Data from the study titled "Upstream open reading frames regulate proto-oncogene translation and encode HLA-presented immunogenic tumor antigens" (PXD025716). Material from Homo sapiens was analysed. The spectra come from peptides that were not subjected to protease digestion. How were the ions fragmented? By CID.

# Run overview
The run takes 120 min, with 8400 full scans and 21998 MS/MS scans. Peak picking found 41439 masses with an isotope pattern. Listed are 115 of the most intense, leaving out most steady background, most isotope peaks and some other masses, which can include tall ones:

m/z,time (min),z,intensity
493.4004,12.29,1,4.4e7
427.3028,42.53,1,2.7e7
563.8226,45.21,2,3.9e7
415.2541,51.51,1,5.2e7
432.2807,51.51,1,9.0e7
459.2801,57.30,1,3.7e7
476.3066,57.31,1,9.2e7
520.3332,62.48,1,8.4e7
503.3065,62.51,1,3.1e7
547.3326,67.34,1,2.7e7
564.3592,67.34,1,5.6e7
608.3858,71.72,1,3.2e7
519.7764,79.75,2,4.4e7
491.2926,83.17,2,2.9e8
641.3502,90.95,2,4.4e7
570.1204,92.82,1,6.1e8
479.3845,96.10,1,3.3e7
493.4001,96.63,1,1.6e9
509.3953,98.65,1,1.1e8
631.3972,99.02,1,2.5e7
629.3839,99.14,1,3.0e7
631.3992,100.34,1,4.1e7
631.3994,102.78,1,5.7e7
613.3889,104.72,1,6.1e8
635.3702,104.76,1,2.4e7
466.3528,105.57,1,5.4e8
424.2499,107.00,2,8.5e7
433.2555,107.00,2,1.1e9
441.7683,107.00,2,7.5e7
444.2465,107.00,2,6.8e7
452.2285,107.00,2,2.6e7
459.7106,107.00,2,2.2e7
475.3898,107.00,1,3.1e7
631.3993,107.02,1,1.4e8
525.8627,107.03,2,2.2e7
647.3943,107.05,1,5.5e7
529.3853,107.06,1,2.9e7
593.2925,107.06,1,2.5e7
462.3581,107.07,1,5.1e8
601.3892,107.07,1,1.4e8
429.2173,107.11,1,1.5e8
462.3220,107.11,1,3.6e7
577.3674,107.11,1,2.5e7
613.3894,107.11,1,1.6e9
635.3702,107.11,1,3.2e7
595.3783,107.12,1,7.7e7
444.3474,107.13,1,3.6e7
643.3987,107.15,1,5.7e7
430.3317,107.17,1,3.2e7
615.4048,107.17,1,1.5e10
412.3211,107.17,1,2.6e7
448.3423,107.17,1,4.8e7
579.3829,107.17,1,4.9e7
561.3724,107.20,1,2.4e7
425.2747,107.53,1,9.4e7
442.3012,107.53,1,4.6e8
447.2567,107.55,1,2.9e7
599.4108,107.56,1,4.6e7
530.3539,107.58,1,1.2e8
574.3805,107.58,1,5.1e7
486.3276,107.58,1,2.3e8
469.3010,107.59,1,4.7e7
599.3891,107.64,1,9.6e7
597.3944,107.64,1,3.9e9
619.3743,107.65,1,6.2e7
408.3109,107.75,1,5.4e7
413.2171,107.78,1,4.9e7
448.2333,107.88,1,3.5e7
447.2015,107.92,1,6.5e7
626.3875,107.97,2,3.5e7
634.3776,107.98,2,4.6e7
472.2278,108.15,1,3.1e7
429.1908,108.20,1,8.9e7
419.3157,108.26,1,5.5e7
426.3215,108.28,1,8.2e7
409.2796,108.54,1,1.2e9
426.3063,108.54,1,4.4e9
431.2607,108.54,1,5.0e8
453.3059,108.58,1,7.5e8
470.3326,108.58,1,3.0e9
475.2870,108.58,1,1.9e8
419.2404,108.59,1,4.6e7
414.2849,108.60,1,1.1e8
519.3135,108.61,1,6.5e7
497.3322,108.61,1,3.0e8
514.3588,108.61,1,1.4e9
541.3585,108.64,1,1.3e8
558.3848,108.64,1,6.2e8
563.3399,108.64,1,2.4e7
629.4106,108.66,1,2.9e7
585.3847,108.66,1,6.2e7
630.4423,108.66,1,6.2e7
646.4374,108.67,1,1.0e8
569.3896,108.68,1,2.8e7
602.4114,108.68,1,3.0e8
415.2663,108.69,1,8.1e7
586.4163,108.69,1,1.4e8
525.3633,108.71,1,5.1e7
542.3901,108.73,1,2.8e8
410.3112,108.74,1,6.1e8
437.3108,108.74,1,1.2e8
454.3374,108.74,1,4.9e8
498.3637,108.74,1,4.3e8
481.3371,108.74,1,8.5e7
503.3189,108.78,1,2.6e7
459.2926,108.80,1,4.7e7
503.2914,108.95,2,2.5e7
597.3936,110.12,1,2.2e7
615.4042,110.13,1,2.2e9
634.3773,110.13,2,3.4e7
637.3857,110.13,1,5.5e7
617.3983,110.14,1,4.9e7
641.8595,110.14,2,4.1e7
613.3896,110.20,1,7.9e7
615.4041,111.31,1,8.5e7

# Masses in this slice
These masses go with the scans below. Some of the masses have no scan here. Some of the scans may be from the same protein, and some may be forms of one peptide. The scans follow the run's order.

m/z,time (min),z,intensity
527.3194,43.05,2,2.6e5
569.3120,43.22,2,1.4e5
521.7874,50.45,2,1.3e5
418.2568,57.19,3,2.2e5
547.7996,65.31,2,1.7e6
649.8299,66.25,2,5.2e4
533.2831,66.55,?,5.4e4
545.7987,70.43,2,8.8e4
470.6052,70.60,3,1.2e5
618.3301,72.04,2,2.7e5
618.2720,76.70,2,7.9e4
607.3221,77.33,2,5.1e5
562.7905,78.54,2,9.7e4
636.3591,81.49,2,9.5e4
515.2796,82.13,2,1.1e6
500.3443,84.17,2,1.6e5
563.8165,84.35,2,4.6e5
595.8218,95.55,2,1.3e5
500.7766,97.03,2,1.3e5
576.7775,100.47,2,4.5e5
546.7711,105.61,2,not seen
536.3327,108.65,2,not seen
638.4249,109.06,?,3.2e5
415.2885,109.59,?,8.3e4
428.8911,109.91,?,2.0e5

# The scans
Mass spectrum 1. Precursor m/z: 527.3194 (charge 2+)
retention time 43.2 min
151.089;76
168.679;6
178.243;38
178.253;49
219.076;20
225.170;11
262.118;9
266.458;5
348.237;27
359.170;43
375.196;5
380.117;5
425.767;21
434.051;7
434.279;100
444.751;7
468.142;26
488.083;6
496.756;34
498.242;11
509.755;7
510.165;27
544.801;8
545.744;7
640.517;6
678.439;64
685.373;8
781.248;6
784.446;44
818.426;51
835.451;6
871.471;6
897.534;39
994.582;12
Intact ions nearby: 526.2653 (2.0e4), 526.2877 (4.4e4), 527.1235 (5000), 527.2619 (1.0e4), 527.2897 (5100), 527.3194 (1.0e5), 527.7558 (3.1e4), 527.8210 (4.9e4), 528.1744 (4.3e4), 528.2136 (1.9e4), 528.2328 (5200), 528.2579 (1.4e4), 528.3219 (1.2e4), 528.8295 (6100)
Peak annotations: 262.118 y2 +GW | 359.170 y3 +P | 685.373 y6 +AVR | 784.446 y7 +V | 897.534 y8 +L | 348.237 b6++ | 498.242 y4-NH3 | 678.439 b6-NH3
Suggested sequence: RLVAVRPGW
Posterior probability: 99%

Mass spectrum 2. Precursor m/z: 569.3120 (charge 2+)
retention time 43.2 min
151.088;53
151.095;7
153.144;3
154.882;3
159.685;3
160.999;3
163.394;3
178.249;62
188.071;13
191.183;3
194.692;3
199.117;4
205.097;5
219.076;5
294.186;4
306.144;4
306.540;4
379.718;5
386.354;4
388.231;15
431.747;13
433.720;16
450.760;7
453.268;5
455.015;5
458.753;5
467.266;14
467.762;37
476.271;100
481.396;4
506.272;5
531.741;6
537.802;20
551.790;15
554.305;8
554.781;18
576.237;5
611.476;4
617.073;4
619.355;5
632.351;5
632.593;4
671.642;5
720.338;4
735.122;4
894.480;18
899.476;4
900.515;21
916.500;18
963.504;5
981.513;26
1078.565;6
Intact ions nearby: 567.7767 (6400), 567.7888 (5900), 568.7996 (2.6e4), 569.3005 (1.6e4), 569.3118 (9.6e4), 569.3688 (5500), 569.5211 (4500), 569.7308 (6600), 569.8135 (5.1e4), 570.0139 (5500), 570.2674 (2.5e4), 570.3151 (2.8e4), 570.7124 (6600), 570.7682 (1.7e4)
Peak annotations: 205.097 y1 +W | 632.351 y5 | 894.480 y7 +YV | 981.513 y8 +S | 506.272 b4 | 619.355 b5 +L | 388.231 b6++ +R | 431.747 b7++ +S | 467.266 b8++ +A | 963.504 y8-H2O | 379.718 b6-NH3++ | 916.500 b8-NH3 | 458.753 b8-NH3++
Suggested sequence: RSYVLRSAW
Posterior probability: 99%

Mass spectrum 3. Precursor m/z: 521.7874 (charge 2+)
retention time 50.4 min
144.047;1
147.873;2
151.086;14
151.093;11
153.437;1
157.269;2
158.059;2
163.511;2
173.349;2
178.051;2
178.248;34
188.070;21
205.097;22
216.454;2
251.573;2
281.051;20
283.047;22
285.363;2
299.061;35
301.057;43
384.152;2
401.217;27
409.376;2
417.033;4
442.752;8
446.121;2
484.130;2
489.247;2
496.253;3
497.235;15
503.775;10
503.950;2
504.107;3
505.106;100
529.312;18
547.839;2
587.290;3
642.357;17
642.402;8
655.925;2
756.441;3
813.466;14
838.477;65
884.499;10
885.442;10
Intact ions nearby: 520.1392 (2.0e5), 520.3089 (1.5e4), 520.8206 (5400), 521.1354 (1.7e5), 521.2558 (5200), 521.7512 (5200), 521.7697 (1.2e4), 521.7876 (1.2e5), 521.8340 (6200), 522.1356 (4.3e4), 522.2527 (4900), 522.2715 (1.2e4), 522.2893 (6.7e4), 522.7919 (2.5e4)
Peak annotations: 205.097 y1 +W | 401.217 y3 +PV | 529.312 y4 +K | 642.402 y5 +L | 756.441 y6 +N | 813.466 y7 +G | 884.499 y8 +A | 442.752 y8++ | 642.357 b7 | 838.477 b9 +PV | 384.152 b5-NH3 | 496.253 b6-H2O | 497.235 b6-NH3
Suggested sequence: ASAGNLKPVW
Posterior probability: 99%

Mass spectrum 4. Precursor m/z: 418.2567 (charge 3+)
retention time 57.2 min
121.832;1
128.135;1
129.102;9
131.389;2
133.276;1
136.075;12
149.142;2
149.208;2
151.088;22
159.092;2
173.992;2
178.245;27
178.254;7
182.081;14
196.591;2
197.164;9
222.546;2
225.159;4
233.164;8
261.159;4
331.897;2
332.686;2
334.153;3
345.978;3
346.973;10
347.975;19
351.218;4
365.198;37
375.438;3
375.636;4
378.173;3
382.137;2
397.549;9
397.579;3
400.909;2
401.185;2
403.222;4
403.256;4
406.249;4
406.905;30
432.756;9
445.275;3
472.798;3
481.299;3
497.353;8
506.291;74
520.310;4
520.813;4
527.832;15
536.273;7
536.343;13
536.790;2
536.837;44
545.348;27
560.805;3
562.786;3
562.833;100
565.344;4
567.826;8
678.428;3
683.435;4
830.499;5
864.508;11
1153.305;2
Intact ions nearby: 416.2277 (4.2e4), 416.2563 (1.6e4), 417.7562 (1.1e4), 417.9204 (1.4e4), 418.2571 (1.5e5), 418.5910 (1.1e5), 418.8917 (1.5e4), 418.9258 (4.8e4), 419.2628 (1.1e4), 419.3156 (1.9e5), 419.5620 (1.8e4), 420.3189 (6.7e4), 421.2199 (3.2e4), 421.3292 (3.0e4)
Peak annotations: 182.081 y1 +Y | 565.344 y4 +RVK | 678.428 y5 +I | 864.508 y6 +W | 432.756 y6++ | 506.291 y7++ +F | 562.833 y8++ +L | 536.343 b8++ | 225.159 b2-NH3 | 527.832 b8-NH3++ | 233.164 LF-CO internal | 261.159 LF internal | 334.153 FW internal | 497.353 IRVK internal | 136.075 immonium Y | 159.092 immonium W
Suggested sequence: KLFWIRVKY
Posterior probability: 99%

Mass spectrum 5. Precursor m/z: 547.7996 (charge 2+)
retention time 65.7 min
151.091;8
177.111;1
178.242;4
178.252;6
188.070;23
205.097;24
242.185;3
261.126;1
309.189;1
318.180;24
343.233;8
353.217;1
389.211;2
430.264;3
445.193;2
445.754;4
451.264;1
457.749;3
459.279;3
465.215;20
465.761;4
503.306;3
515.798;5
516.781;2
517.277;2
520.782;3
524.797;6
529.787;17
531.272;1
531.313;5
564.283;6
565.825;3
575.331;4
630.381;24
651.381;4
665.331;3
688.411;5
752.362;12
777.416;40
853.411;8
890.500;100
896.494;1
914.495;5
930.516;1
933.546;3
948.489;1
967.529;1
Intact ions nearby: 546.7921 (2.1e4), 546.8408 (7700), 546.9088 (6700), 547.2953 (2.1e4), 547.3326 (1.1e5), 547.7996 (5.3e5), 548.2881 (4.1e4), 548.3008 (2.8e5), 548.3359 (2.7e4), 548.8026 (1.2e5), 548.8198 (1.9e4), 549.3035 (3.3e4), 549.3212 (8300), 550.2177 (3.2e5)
Peak annotations: 205.097 y1 +W | 318.180 y2 +L | 465.215 y3 +M[+15.9949] | 564.283 y4 +V | 665.331 y5 +T | 752.362 y6 +S | 853.411 y7 +T | 242.185 b2 +KL | 343.233 b3 +T | 430.264 b4 +S | 531.313 b5 +T | 630.381 b6 +V | 777.416 b7 +M[+15.9949] | 389.211 b7++ | 890.500 b8 +L | 445.754 b8++ | 948.489 y8-H2O | 515.798 precursor-CH4SO++ | 261.126 M[+15.9949]L internal
Suggested sequence: KLTSTVM[+15.9949]LW
Posterior probability: 99%
Likely co-fragmented peptide: DTDISLIRY, 2+, precursor 548.29. Ions: 445.193 b4 | 451.264 y3 | 651.381 y5 | 914.495 b8

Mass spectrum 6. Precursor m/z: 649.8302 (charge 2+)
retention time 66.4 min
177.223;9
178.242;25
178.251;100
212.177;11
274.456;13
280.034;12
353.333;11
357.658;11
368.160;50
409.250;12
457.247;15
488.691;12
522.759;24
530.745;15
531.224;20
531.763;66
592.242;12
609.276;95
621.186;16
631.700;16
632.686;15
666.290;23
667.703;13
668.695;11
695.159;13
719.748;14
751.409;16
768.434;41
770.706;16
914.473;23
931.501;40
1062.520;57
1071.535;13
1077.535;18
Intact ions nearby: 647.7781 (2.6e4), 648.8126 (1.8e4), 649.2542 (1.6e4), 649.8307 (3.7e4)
Peak annotations: 368.160 y2 +YW | 531.224 y3 +Y | 1071.535 y8 | 768.434 b7 | 931.501 b8 +Y | 751.409 b7-NH3 | 914.473 b8-NH3 | 457.247 b8-H2O++ | 1077.535 b9-NH3
Suggested sequence: QVAERALYYW
Posterior probability: 90%

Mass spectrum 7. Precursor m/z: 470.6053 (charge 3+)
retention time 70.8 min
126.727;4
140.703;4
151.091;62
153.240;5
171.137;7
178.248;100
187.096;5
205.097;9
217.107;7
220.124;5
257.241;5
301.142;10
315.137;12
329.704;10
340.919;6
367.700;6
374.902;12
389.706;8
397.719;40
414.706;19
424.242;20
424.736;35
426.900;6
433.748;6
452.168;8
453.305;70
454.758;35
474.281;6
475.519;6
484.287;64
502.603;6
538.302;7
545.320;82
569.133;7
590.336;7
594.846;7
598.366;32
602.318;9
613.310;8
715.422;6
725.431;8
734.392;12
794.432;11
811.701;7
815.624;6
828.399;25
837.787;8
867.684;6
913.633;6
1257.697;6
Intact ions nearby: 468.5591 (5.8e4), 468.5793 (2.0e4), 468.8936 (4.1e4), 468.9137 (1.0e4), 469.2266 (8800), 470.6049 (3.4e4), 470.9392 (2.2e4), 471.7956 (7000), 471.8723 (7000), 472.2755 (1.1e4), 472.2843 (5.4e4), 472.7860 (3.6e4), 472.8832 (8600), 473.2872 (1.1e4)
Peak annotations: 205.097 y1 +W | 474.281 y3 +RL | 545.320 y4 +A | 329.704 y5++ +L | 715.422 y6 +G | 484.287 b4 | 734.392 b7-H2O | 367.700 b7-H2O++ | 424.242 b8-H2O++ | 424.736 b8-NH3++ | 538.302 b10-NH3++ | 594.846 b11-NH3++
Suggested sequence: RIVDPNGLARLW
Posterior probability: 99%

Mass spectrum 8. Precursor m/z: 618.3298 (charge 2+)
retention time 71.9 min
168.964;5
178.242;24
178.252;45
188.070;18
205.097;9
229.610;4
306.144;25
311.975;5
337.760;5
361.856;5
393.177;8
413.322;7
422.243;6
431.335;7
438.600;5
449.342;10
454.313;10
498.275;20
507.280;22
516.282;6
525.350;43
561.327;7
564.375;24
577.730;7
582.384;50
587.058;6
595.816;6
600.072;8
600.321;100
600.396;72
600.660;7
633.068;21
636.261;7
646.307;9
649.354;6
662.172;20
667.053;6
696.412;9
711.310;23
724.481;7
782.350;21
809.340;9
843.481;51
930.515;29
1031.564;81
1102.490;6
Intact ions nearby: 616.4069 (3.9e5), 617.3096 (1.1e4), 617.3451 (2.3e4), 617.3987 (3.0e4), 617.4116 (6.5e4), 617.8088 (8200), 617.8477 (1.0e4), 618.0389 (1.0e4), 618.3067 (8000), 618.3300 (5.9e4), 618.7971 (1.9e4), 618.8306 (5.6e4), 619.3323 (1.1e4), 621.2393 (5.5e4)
Peak annotations: 205.097 y1 +W | 306.144 y2 +T | 393.177 y3 +S | 711.310 y7 | 782.350 y8 +A | 454.313 b4 | 525.350 b5 +A | 696.412 b8 +GGG | 843.481 b9 +F | 422.243 b9++ | 930.515 b10 +S | 1031.564 b11 +T | 516.282 b11++ | 507.280 b11-H2O++
Suggested sequence: RALLAGGGFSTW
Posterior probability: 99%

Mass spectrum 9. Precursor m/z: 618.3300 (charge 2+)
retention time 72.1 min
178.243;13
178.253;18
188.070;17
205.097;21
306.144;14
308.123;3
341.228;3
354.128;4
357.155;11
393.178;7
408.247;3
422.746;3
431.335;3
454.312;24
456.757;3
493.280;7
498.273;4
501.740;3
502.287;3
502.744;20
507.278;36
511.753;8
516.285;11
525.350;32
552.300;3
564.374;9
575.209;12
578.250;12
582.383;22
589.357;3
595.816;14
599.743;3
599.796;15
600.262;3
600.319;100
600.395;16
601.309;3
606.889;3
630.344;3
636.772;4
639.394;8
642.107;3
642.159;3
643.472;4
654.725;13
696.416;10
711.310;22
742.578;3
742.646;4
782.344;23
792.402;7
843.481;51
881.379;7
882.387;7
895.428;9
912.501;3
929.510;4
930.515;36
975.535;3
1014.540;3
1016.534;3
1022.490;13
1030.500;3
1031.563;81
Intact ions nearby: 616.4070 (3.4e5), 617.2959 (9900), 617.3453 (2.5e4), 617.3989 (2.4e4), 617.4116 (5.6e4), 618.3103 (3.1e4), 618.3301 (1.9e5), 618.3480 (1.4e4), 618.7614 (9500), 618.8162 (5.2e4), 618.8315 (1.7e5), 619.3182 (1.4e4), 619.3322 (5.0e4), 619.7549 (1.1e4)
Same precursor as scan 8 and at about the same time. Recurring here: that scan's b10, b11, b11++, y1, y2, y3, y7 and y8.
Peak annotations: 205.097 y1 +W | 306.144 y2 +T | 393.178 y3 +S | 711.310 y7 | 782.344 y8 +A | 895.428 y9 +L | 341.228 b3 +RAL | 454.312 b4 +L | 525.350 b5 +A | 639.394 b7 +GG | 696.416 b8 +G | 843.481 b9 +F | 930.515 b10 +S | 1031.563 b11 +T | 516.285 b11++ | 912.501 b10-H2O | 456.757 b10-H2O++ | 1014.540 b11-NH3 | 507.278 b11-H2O++
Suggested sequence: RALLAGGGFSTW
Posterior probability: 99%

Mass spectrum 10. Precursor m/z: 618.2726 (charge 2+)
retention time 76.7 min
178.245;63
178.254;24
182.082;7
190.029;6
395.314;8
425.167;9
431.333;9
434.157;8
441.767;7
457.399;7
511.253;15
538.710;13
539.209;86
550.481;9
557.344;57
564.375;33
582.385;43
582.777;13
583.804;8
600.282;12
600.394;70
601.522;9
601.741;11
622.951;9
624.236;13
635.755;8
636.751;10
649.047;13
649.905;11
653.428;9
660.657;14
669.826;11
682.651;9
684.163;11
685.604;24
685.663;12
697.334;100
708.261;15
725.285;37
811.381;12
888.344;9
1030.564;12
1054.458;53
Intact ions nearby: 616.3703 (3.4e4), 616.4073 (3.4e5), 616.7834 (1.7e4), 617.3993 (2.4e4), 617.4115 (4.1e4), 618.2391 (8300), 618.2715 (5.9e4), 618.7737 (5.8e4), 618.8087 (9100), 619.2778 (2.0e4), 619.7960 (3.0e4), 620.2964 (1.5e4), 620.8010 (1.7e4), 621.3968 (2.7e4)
Peak annotations: 182.082 y1 +Y | 425.167 y3 +NE | 539.209 y4 +N | 725.285 y5 +W | 888.344 y6 +Y | 511.253 b4 | 697.334 b5 +W | 811.381 b6 +N | 1054.458 b8 +NE | 708.261 y5-NH3
Suggested sequence: ALYYWNNEY
Posterior probability: 99%

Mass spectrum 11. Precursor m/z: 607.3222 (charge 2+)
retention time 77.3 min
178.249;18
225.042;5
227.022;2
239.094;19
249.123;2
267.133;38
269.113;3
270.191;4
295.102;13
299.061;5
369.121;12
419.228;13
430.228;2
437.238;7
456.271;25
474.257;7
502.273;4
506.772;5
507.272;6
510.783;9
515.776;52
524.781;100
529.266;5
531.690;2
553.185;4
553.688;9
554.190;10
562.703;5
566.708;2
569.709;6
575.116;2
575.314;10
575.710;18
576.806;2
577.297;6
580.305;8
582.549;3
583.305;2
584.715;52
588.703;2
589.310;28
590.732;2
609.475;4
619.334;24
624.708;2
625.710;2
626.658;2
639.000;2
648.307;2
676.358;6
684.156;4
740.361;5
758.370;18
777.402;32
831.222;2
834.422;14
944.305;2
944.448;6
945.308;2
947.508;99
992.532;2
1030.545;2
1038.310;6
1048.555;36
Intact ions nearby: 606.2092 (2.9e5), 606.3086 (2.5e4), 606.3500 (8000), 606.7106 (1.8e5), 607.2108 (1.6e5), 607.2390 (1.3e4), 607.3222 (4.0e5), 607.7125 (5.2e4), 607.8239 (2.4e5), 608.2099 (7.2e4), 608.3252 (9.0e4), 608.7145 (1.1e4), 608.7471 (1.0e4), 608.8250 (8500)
Peak annotations: 267.133 y2 +TF | 437.238 y4 +GL | 758.370 y7 +YGT | 944.448 y8 +W | 270.191 b2 +RI | 456.271 b3 +W | 619.334 b4 +Y | 676.358 b5 +G | 777.402 b6 +T | 834.422 b7 +G | 947.508 b8 +L | 474.257 b8++ | 1048.555 b9 +T | 524.781 b9++ | 249.123 y2-H2O | 419.228 y4-H2O | 577.297 y6-H2O | 740.361 y7-H2O | 1030.545 b9-H2O | 515.776 b9-H2O++
Suggested sequence: RIWYGTGLTF
Posterior probability: 99%

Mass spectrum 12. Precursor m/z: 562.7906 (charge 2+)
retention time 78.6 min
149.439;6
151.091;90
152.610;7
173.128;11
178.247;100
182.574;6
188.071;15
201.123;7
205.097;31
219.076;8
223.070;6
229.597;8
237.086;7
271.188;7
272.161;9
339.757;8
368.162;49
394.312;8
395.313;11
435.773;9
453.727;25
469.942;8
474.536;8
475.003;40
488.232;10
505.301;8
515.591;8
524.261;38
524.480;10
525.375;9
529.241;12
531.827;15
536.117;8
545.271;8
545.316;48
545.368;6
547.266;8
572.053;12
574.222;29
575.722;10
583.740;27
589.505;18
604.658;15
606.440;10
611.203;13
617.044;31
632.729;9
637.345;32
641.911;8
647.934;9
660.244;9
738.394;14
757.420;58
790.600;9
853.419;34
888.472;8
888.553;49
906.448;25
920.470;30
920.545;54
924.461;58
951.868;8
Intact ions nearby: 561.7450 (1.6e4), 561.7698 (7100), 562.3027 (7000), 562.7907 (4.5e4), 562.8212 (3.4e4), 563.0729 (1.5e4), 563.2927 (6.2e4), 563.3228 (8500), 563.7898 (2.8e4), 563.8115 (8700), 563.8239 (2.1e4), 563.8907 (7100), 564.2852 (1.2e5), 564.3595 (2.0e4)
Peak annotations: 205.097 y1 +W | 368.162 y2 +Y | 524.261 y3 +R | 637.345 y4 +L | 738.394 y5 +T | 853.419 y6 +D | 924.461 y7 +A | 201.123 b2 +SL | 272.161 b3 +A | 488.232 b5 +DT | 757.420 b7 +LR | 906.448 y7-H2O | 453.727 y7-H2O++ | 173.128 a2
Suggested sequence: SLADTLRYW
Posterior probability: 99%

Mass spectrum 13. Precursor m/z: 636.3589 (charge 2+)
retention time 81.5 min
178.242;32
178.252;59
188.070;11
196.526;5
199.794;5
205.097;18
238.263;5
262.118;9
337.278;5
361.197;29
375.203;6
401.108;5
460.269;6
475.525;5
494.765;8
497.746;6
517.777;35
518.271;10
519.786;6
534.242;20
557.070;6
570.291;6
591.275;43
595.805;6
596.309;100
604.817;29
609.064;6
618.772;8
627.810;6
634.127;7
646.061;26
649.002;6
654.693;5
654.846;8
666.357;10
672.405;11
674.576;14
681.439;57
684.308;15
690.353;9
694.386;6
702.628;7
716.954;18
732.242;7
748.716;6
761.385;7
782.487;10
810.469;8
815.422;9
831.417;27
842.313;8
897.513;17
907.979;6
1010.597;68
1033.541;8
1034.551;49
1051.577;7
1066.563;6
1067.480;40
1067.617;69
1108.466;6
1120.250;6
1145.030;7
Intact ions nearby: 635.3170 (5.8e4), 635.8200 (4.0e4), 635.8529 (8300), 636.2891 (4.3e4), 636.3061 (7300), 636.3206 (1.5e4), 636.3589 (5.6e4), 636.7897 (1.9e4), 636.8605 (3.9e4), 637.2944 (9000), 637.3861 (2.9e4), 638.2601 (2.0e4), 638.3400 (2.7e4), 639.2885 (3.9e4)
Peak annotations: 205.097 y1 +W | 262.118 y2 +G | 375.203 y3 +L | 591.275 y5 +TD | 761.385 y7 +AV | 681.439 b6 | 782.487 b7 +T | 897.513 b8 +D | 1010.597 b9 +L | 1067.617 b10 +G
Suggested sequence: RLLQAVTDLGW
Posterior probability: 99%

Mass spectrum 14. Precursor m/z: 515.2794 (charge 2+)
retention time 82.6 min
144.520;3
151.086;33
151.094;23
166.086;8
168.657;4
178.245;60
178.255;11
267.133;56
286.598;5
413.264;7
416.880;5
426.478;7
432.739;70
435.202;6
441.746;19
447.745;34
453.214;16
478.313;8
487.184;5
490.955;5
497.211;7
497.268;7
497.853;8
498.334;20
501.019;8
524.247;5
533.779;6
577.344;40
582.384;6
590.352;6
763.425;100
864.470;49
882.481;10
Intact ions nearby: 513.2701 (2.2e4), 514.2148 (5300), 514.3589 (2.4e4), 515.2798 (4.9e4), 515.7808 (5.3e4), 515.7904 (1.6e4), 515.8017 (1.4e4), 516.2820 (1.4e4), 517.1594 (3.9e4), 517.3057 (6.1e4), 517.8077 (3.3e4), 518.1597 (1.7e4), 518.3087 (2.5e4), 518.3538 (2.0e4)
Peak annotations: 166.086 y1 +F | 267.133 y2 +T | 453.214 y3 +W | 524.247 y4 +A | 577.344 b6 | 763.425 b7 +W | 864.470 b8 +T | 432.739 b8++ | 435.202 y3-H2O
Suggested sequence: HALALAWTF
Posterior probability: 99%

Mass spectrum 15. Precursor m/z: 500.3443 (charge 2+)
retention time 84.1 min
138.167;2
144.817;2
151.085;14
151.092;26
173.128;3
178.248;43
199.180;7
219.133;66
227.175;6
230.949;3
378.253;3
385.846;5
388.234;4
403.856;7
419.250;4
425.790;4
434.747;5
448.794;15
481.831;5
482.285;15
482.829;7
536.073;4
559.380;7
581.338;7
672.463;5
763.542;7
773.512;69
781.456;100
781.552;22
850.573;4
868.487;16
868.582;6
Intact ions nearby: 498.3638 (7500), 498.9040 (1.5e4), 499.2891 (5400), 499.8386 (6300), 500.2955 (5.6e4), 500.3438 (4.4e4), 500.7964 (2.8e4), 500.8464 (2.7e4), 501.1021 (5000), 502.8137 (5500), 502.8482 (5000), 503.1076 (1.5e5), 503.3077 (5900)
Peak annotations: 219.133 y2 +SL | 559.380 y5 +KLV | 672.463 y6 +L | 773.512 y7 +T | 227.175 b2 +LL | 781.552 b7 | 868.582 b8 +S | 378.253 y7-H2O++ | 763.542 b7-H2O | 850.573 b8-H2O | 425.790 b8-H2O++ | 199.180 a2
Suggested sequence: LLTLKLVSL
Posterior probability: 99%

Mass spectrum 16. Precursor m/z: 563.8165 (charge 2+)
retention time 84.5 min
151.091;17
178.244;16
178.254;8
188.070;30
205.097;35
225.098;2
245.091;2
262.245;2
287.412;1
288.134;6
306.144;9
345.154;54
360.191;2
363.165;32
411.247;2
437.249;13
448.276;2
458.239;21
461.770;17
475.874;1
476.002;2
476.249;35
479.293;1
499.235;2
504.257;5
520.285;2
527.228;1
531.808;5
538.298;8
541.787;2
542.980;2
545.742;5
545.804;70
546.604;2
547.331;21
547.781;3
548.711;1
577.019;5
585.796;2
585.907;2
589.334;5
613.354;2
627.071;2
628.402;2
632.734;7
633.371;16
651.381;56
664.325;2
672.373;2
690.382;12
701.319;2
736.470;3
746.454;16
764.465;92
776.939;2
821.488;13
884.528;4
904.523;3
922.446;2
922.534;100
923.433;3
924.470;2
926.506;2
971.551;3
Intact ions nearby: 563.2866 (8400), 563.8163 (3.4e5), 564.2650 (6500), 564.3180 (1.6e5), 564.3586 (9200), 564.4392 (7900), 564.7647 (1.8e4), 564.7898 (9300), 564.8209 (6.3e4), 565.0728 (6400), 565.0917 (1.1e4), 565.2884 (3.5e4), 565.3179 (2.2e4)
Peak annotations: 205.097 y1 +W | 306.144 y2 +T | 363.165 y3 +G | 476.249 y4 +L | 589.334 y5 +I | 690.382 y6 +T | 225.098 b2 +HS | 437.249 b4 +LV | 538.298 b5 +T | 651.381 b6 +I | 764.465 b7 +L | 821.488 b8 +G | 411.247 b8++ | 922.534 b9 +T | 461.770 b9++ | 288.134 y2-H2O | 345.154 y3-H2O | 458.239 y4-H2O | 672.373 y6-H2O | 884.528 y8-H2O | 971.551 y9-H2O | 520.285 b5-H2O | 633.371 b6-H2O | 746.454 b7-H2O | 904.523 b9-H2O | 736.470 a7
Suggested sequence: HSLVTILGTW
Posterior probability: 99%

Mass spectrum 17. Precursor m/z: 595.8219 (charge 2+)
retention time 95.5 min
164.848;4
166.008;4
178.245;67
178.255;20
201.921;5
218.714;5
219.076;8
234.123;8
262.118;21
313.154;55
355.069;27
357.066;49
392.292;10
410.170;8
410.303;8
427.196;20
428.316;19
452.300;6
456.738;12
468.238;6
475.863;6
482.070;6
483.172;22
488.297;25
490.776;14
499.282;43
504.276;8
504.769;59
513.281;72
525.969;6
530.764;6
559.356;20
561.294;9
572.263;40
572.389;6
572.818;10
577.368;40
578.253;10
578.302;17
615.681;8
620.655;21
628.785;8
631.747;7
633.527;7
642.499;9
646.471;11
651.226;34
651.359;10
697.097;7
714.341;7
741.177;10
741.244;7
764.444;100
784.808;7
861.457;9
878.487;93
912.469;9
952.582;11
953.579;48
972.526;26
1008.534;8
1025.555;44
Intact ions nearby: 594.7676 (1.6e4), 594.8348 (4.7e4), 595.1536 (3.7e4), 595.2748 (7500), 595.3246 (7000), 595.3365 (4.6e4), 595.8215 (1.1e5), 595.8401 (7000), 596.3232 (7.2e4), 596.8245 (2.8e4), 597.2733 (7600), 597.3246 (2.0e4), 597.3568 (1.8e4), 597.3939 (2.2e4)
Peak annotations: 313.154 y2 +FF | 427.196 y3 +N | 972.526 y7 | 488.297 b4 | 651.359 b5 +Y | 764.444 b6 +L | 878.487 b7 +N | 1025.555 b8 +F | 513.281 b8++ | 410.170 y3-NH3 | 861.457 b7-NH3 | 1008.534 b8-NH3 | 504.276 b8-H2O++ | 504.769 b8-NH3++ | 234.123 NF-CO internal | 262.118 NF internal
Suggested sequence: FALRYLNFF
Posterior probability: 99%

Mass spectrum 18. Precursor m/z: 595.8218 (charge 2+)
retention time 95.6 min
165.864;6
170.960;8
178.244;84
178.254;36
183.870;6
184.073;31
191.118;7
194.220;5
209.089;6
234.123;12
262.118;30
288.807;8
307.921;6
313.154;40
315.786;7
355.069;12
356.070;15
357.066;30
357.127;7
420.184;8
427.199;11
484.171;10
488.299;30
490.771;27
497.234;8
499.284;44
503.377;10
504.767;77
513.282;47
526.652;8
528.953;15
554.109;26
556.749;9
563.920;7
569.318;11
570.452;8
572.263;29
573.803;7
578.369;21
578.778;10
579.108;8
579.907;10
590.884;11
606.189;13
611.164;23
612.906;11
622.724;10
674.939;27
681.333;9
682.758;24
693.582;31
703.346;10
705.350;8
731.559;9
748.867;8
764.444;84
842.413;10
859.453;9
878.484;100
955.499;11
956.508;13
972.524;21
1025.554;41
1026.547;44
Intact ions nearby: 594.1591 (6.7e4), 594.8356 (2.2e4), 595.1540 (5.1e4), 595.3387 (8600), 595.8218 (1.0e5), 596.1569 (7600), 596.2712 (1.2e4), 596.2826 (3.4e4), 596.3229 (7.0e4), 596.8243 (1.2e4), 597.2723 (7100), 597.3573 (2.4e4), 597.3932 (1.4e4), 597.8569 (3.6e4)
Same precursor as scan 17 and at about the same time. The peaks in common include that scan's b4, b6, b7, b8, b8++, y2, y3 and y7.
Peak annotations: 313.154 y2 +FF | 427.199 y3 +N | 703.346 y5 +YL | 859.453 y6 +R | 972.524 y7 +L | 488.299 b4 | 764.444 b6 +YL | 878.484 b7 +N | 1025.554 b8 +F | 513.282 b8++ | 842.413 y6-NH3 | 955.499 y7-NH3 | 1026.547 y8-NH3 | 504.767 b8-NH3++ | 191.118 a2 | 234.123 NF-CO internal | 262.118 NF internal
Suggested sequence: FALRYLNFF
Posterior probability: 99%

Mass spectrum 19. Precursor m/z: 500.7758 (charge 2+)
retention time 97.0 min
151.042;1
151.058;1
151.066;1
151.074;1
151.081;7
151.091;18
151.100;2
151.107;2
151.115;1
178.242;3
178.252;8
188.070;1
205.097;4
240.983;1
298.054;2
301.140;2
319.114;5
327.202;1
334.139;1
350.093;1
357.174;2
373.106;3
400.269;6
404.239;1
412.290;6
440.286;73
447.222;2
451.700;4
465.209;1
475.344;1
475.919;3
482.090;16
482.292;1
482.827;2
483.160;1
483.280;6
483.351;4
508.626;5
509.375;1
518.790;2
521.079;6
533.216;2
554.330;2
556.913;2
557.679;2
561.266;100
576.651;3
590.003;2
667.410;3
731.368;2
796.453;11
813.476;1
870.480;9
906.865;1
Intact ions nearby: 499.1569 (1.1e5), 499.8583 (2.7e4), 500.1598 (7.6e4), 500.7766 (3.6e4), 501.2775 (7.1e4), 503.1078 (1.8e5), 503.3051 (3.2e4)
Peak annotations: 205.097 y1 +W | 334.139 y2 +E | 447.222 y3 +I | 561.266 y4 +N | 731.368 y6 +GI | 327.202 b4 | 440.286 b5 +I | 554.330 b6 +N | 667.410 b7 +I | 796.453 b8 +E | 412.290 a5 | 357.174 NIE internal
Suggested sequence: GVIGINIEW
Posterior probability: 99%

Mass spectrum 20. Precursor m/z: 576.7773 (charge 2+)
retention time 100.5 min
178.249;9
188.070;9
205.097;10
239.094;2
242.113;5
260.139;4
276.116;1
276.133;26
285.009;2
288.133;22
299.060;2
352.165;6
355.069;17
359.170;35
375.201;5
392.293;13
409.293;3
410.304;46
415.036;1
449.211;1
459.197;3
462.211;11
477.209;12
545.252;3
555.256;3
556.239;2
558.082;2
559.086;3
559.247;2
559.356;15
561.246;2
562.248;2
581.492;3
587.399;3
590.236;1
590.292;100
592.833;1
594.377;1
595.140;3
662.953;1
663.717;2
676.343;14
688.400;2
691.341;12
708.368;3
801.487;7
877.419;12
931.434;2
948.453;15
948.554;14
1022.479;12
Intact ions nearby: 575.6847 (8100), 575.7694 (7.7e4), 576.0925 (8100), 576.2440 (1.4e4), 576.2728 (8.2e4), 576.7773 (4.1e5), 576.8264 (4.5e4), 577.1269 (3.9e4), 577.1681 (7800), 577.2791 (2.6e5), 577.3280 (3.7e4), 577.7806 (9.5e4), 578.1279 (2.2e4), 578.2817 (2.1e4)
Peak annotations: 205.097 y1 +W | 276.133 y2 +A | 462.211 y3 +W | 676.343 y5 +IT | 477.209 b4 | 590.292 b5 +I | 691.341 b6 +T | 877.419 b7 +W | 948.453 b8 +A | 545.252 y4-H2O | 459.197 b4-H2O | 931.434 b8-NH3 | 449.211 a4 | 260.139 TW-CO internal | 288.133 TW internal | 359.170 TWA internal | 375.201 NFI internal
Suggested sequence: SQNFITWAW
Posterior probability: 99%

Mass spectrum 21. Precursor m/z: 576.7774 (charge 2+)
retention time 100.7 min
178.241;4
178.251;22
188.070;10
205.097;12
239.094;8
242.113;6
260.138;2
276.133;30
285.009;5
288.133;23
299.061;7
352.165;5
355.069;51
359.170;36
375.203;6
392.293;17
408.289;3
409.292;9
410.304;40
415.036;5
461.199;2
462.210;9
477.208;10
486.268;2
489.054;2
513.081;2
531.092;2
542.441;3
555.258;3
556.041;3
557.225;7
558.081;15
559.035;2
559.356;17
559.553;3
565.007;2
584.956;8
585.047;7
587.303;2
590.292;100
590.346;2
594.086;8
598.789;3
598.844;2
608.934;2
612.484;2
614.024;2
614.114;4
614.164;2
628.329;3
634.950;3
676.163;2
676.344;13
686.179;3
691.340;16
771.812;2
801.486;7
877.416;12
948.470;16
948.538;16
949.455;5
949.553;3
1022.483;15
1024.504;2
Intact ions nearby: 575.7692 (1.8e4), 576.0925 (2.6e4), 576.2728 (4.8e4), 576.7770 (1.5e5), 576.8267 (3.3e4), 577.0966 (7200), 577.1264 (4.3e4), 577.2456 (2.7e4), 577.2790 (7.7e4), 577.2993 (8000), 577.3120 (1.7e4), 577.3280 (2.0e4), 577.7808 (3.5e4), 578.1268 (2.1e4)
The same precursor as scan 20 and at about the same time. Shared peaks include scan 20's b4, b5, b6, b7, y1, y2, y3 and y5.
Peak annotations: 205.097 y1 +W | 276.133 y2 +A | 462.210 y3 +W | 676.344 y5 +IT | 477.208 b4 | 590.292 b5 +I | 691.340 b6 +T | 877.416 b7 +W | 359.170 TWA internal | 375.203 NFI internal
Suggested sequence: SQNFITWAW
Posterior probability: 99%

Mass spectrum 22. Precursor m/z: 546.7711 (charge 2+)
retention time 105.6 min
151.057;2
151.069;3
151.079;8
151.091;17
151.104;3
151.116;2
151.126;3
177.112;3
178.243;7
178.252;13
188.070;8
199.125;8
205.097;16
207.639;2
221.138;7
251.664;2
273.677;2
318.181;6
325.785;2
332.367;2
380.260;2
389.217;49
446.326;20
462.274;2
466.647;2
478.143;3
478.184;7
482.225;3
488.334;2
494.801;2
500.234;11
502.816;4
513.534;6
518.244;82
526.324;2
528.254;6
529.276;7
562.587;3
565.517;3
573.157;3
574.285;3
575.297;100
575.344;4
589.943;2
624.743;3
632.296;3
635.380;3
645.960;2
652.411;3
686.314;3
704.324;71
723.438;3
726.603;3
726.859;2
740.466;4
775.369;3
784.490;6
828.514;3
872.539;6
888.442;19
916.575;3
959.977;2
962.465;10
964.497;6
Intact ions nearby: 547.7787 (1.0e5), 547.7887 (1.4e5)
Peak annotations: 205.097 y1 +W | 318.181 y2 +L | 389.217 y3 +A | 575.297 y4 +W | 518.244 b5 | 704.324 b6 +W | 888.442 b8 +AL | 500.234 b5-H2O | 686.314 b6-H2O
Suggested sequence: TSTDIWALW
Posterior probability: 99%

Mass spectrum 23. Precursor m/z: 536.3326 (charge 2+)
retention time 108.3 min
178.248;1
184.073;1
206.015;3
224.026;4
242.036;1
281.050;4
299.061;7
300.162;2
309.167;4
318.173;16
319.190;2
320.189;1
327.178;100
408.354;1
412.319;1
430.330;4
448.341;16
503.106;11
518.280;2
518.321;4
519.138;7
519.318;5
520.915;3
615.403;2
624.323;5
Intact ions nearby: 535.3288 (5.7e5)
Peak annotations: -
Suggested sequence: unidentified

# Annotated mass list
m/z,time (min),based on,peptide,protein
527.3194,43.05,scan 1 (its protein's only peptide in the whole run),RLVAVRPGW,NEURL1B (rests on one peptide)
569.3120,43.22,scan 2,RSYVLRSAW,MBOAT7
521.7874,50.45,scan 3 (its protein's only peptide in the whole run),ASAGNLKPVW,ALDH16A1 (rests on one peptide)
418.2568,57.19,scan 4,KLFWIRVKY,MOSPD2
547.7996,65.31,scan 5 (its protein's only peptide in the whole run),KLTSTVM[+15.9949]LW,CAPZB (rests on one peptide)
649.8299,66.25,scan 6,QVAERALYYW,PPP2R5C (or a close relative)
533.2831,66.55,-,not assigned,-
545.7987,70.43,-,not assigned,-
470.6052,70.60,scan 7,RIVDPNGLARLW,ETV6
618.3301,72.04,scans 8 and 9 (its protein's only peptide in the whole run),RALLAGGGFSTW,EXT2 (rests on one peptide)
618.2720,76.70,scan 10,ALYYWNNEY,PPP2R5C (or a close relative)
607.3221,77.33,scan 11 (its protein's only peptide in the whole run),RIWYGTGLTF,SLC27A2 (rests on one peptide)
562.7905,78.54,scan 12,SLADTLRYW,MBOAT7
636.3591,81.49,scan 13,RLLQAVTDLGW,DDX56
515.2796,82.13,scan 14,HALALAWTF,MBOAT7
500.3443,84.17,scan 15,LLTLKLVSL,MBOAT7
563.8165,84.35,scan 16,HSLVTILGTW,MBOAT7
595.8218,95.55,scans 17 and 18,FALRYLNFF,PCNA
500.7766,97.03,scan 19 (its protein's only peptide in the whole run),GVIGINIEW,P2RX5 (rests on one peptide)
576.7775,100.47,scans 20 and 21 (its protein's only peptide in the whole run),SQNFITWAW,FAF1 (rests on one peptide)
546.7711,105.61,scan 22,TSTDIWALW,NUP160
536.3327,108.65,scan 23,not assigned,-
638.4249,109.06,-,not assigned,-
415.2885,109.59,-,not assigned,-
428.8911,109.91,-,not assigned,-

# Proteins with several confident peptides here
- Scans 2, 12, 14, 15 and 16: 5 peptides of Membrane-bound acylglycerophosphatidylinositol O-acyltransferase MBOAT7 (MBOAT7, Q96N66). These scans cover residues 52-61, 72-80, 107-115, 339-347 and 418-426 of its 472 residues.
- Scans 6 and 10: 2 peptides of Serine/threonine-protein phosphatase 2A 56 kDa regulatory subunit gamma isoform (PPP2R5C, Q13362). These scans cover residues 341-354 of its 524 residues. Each could also come from a close relative.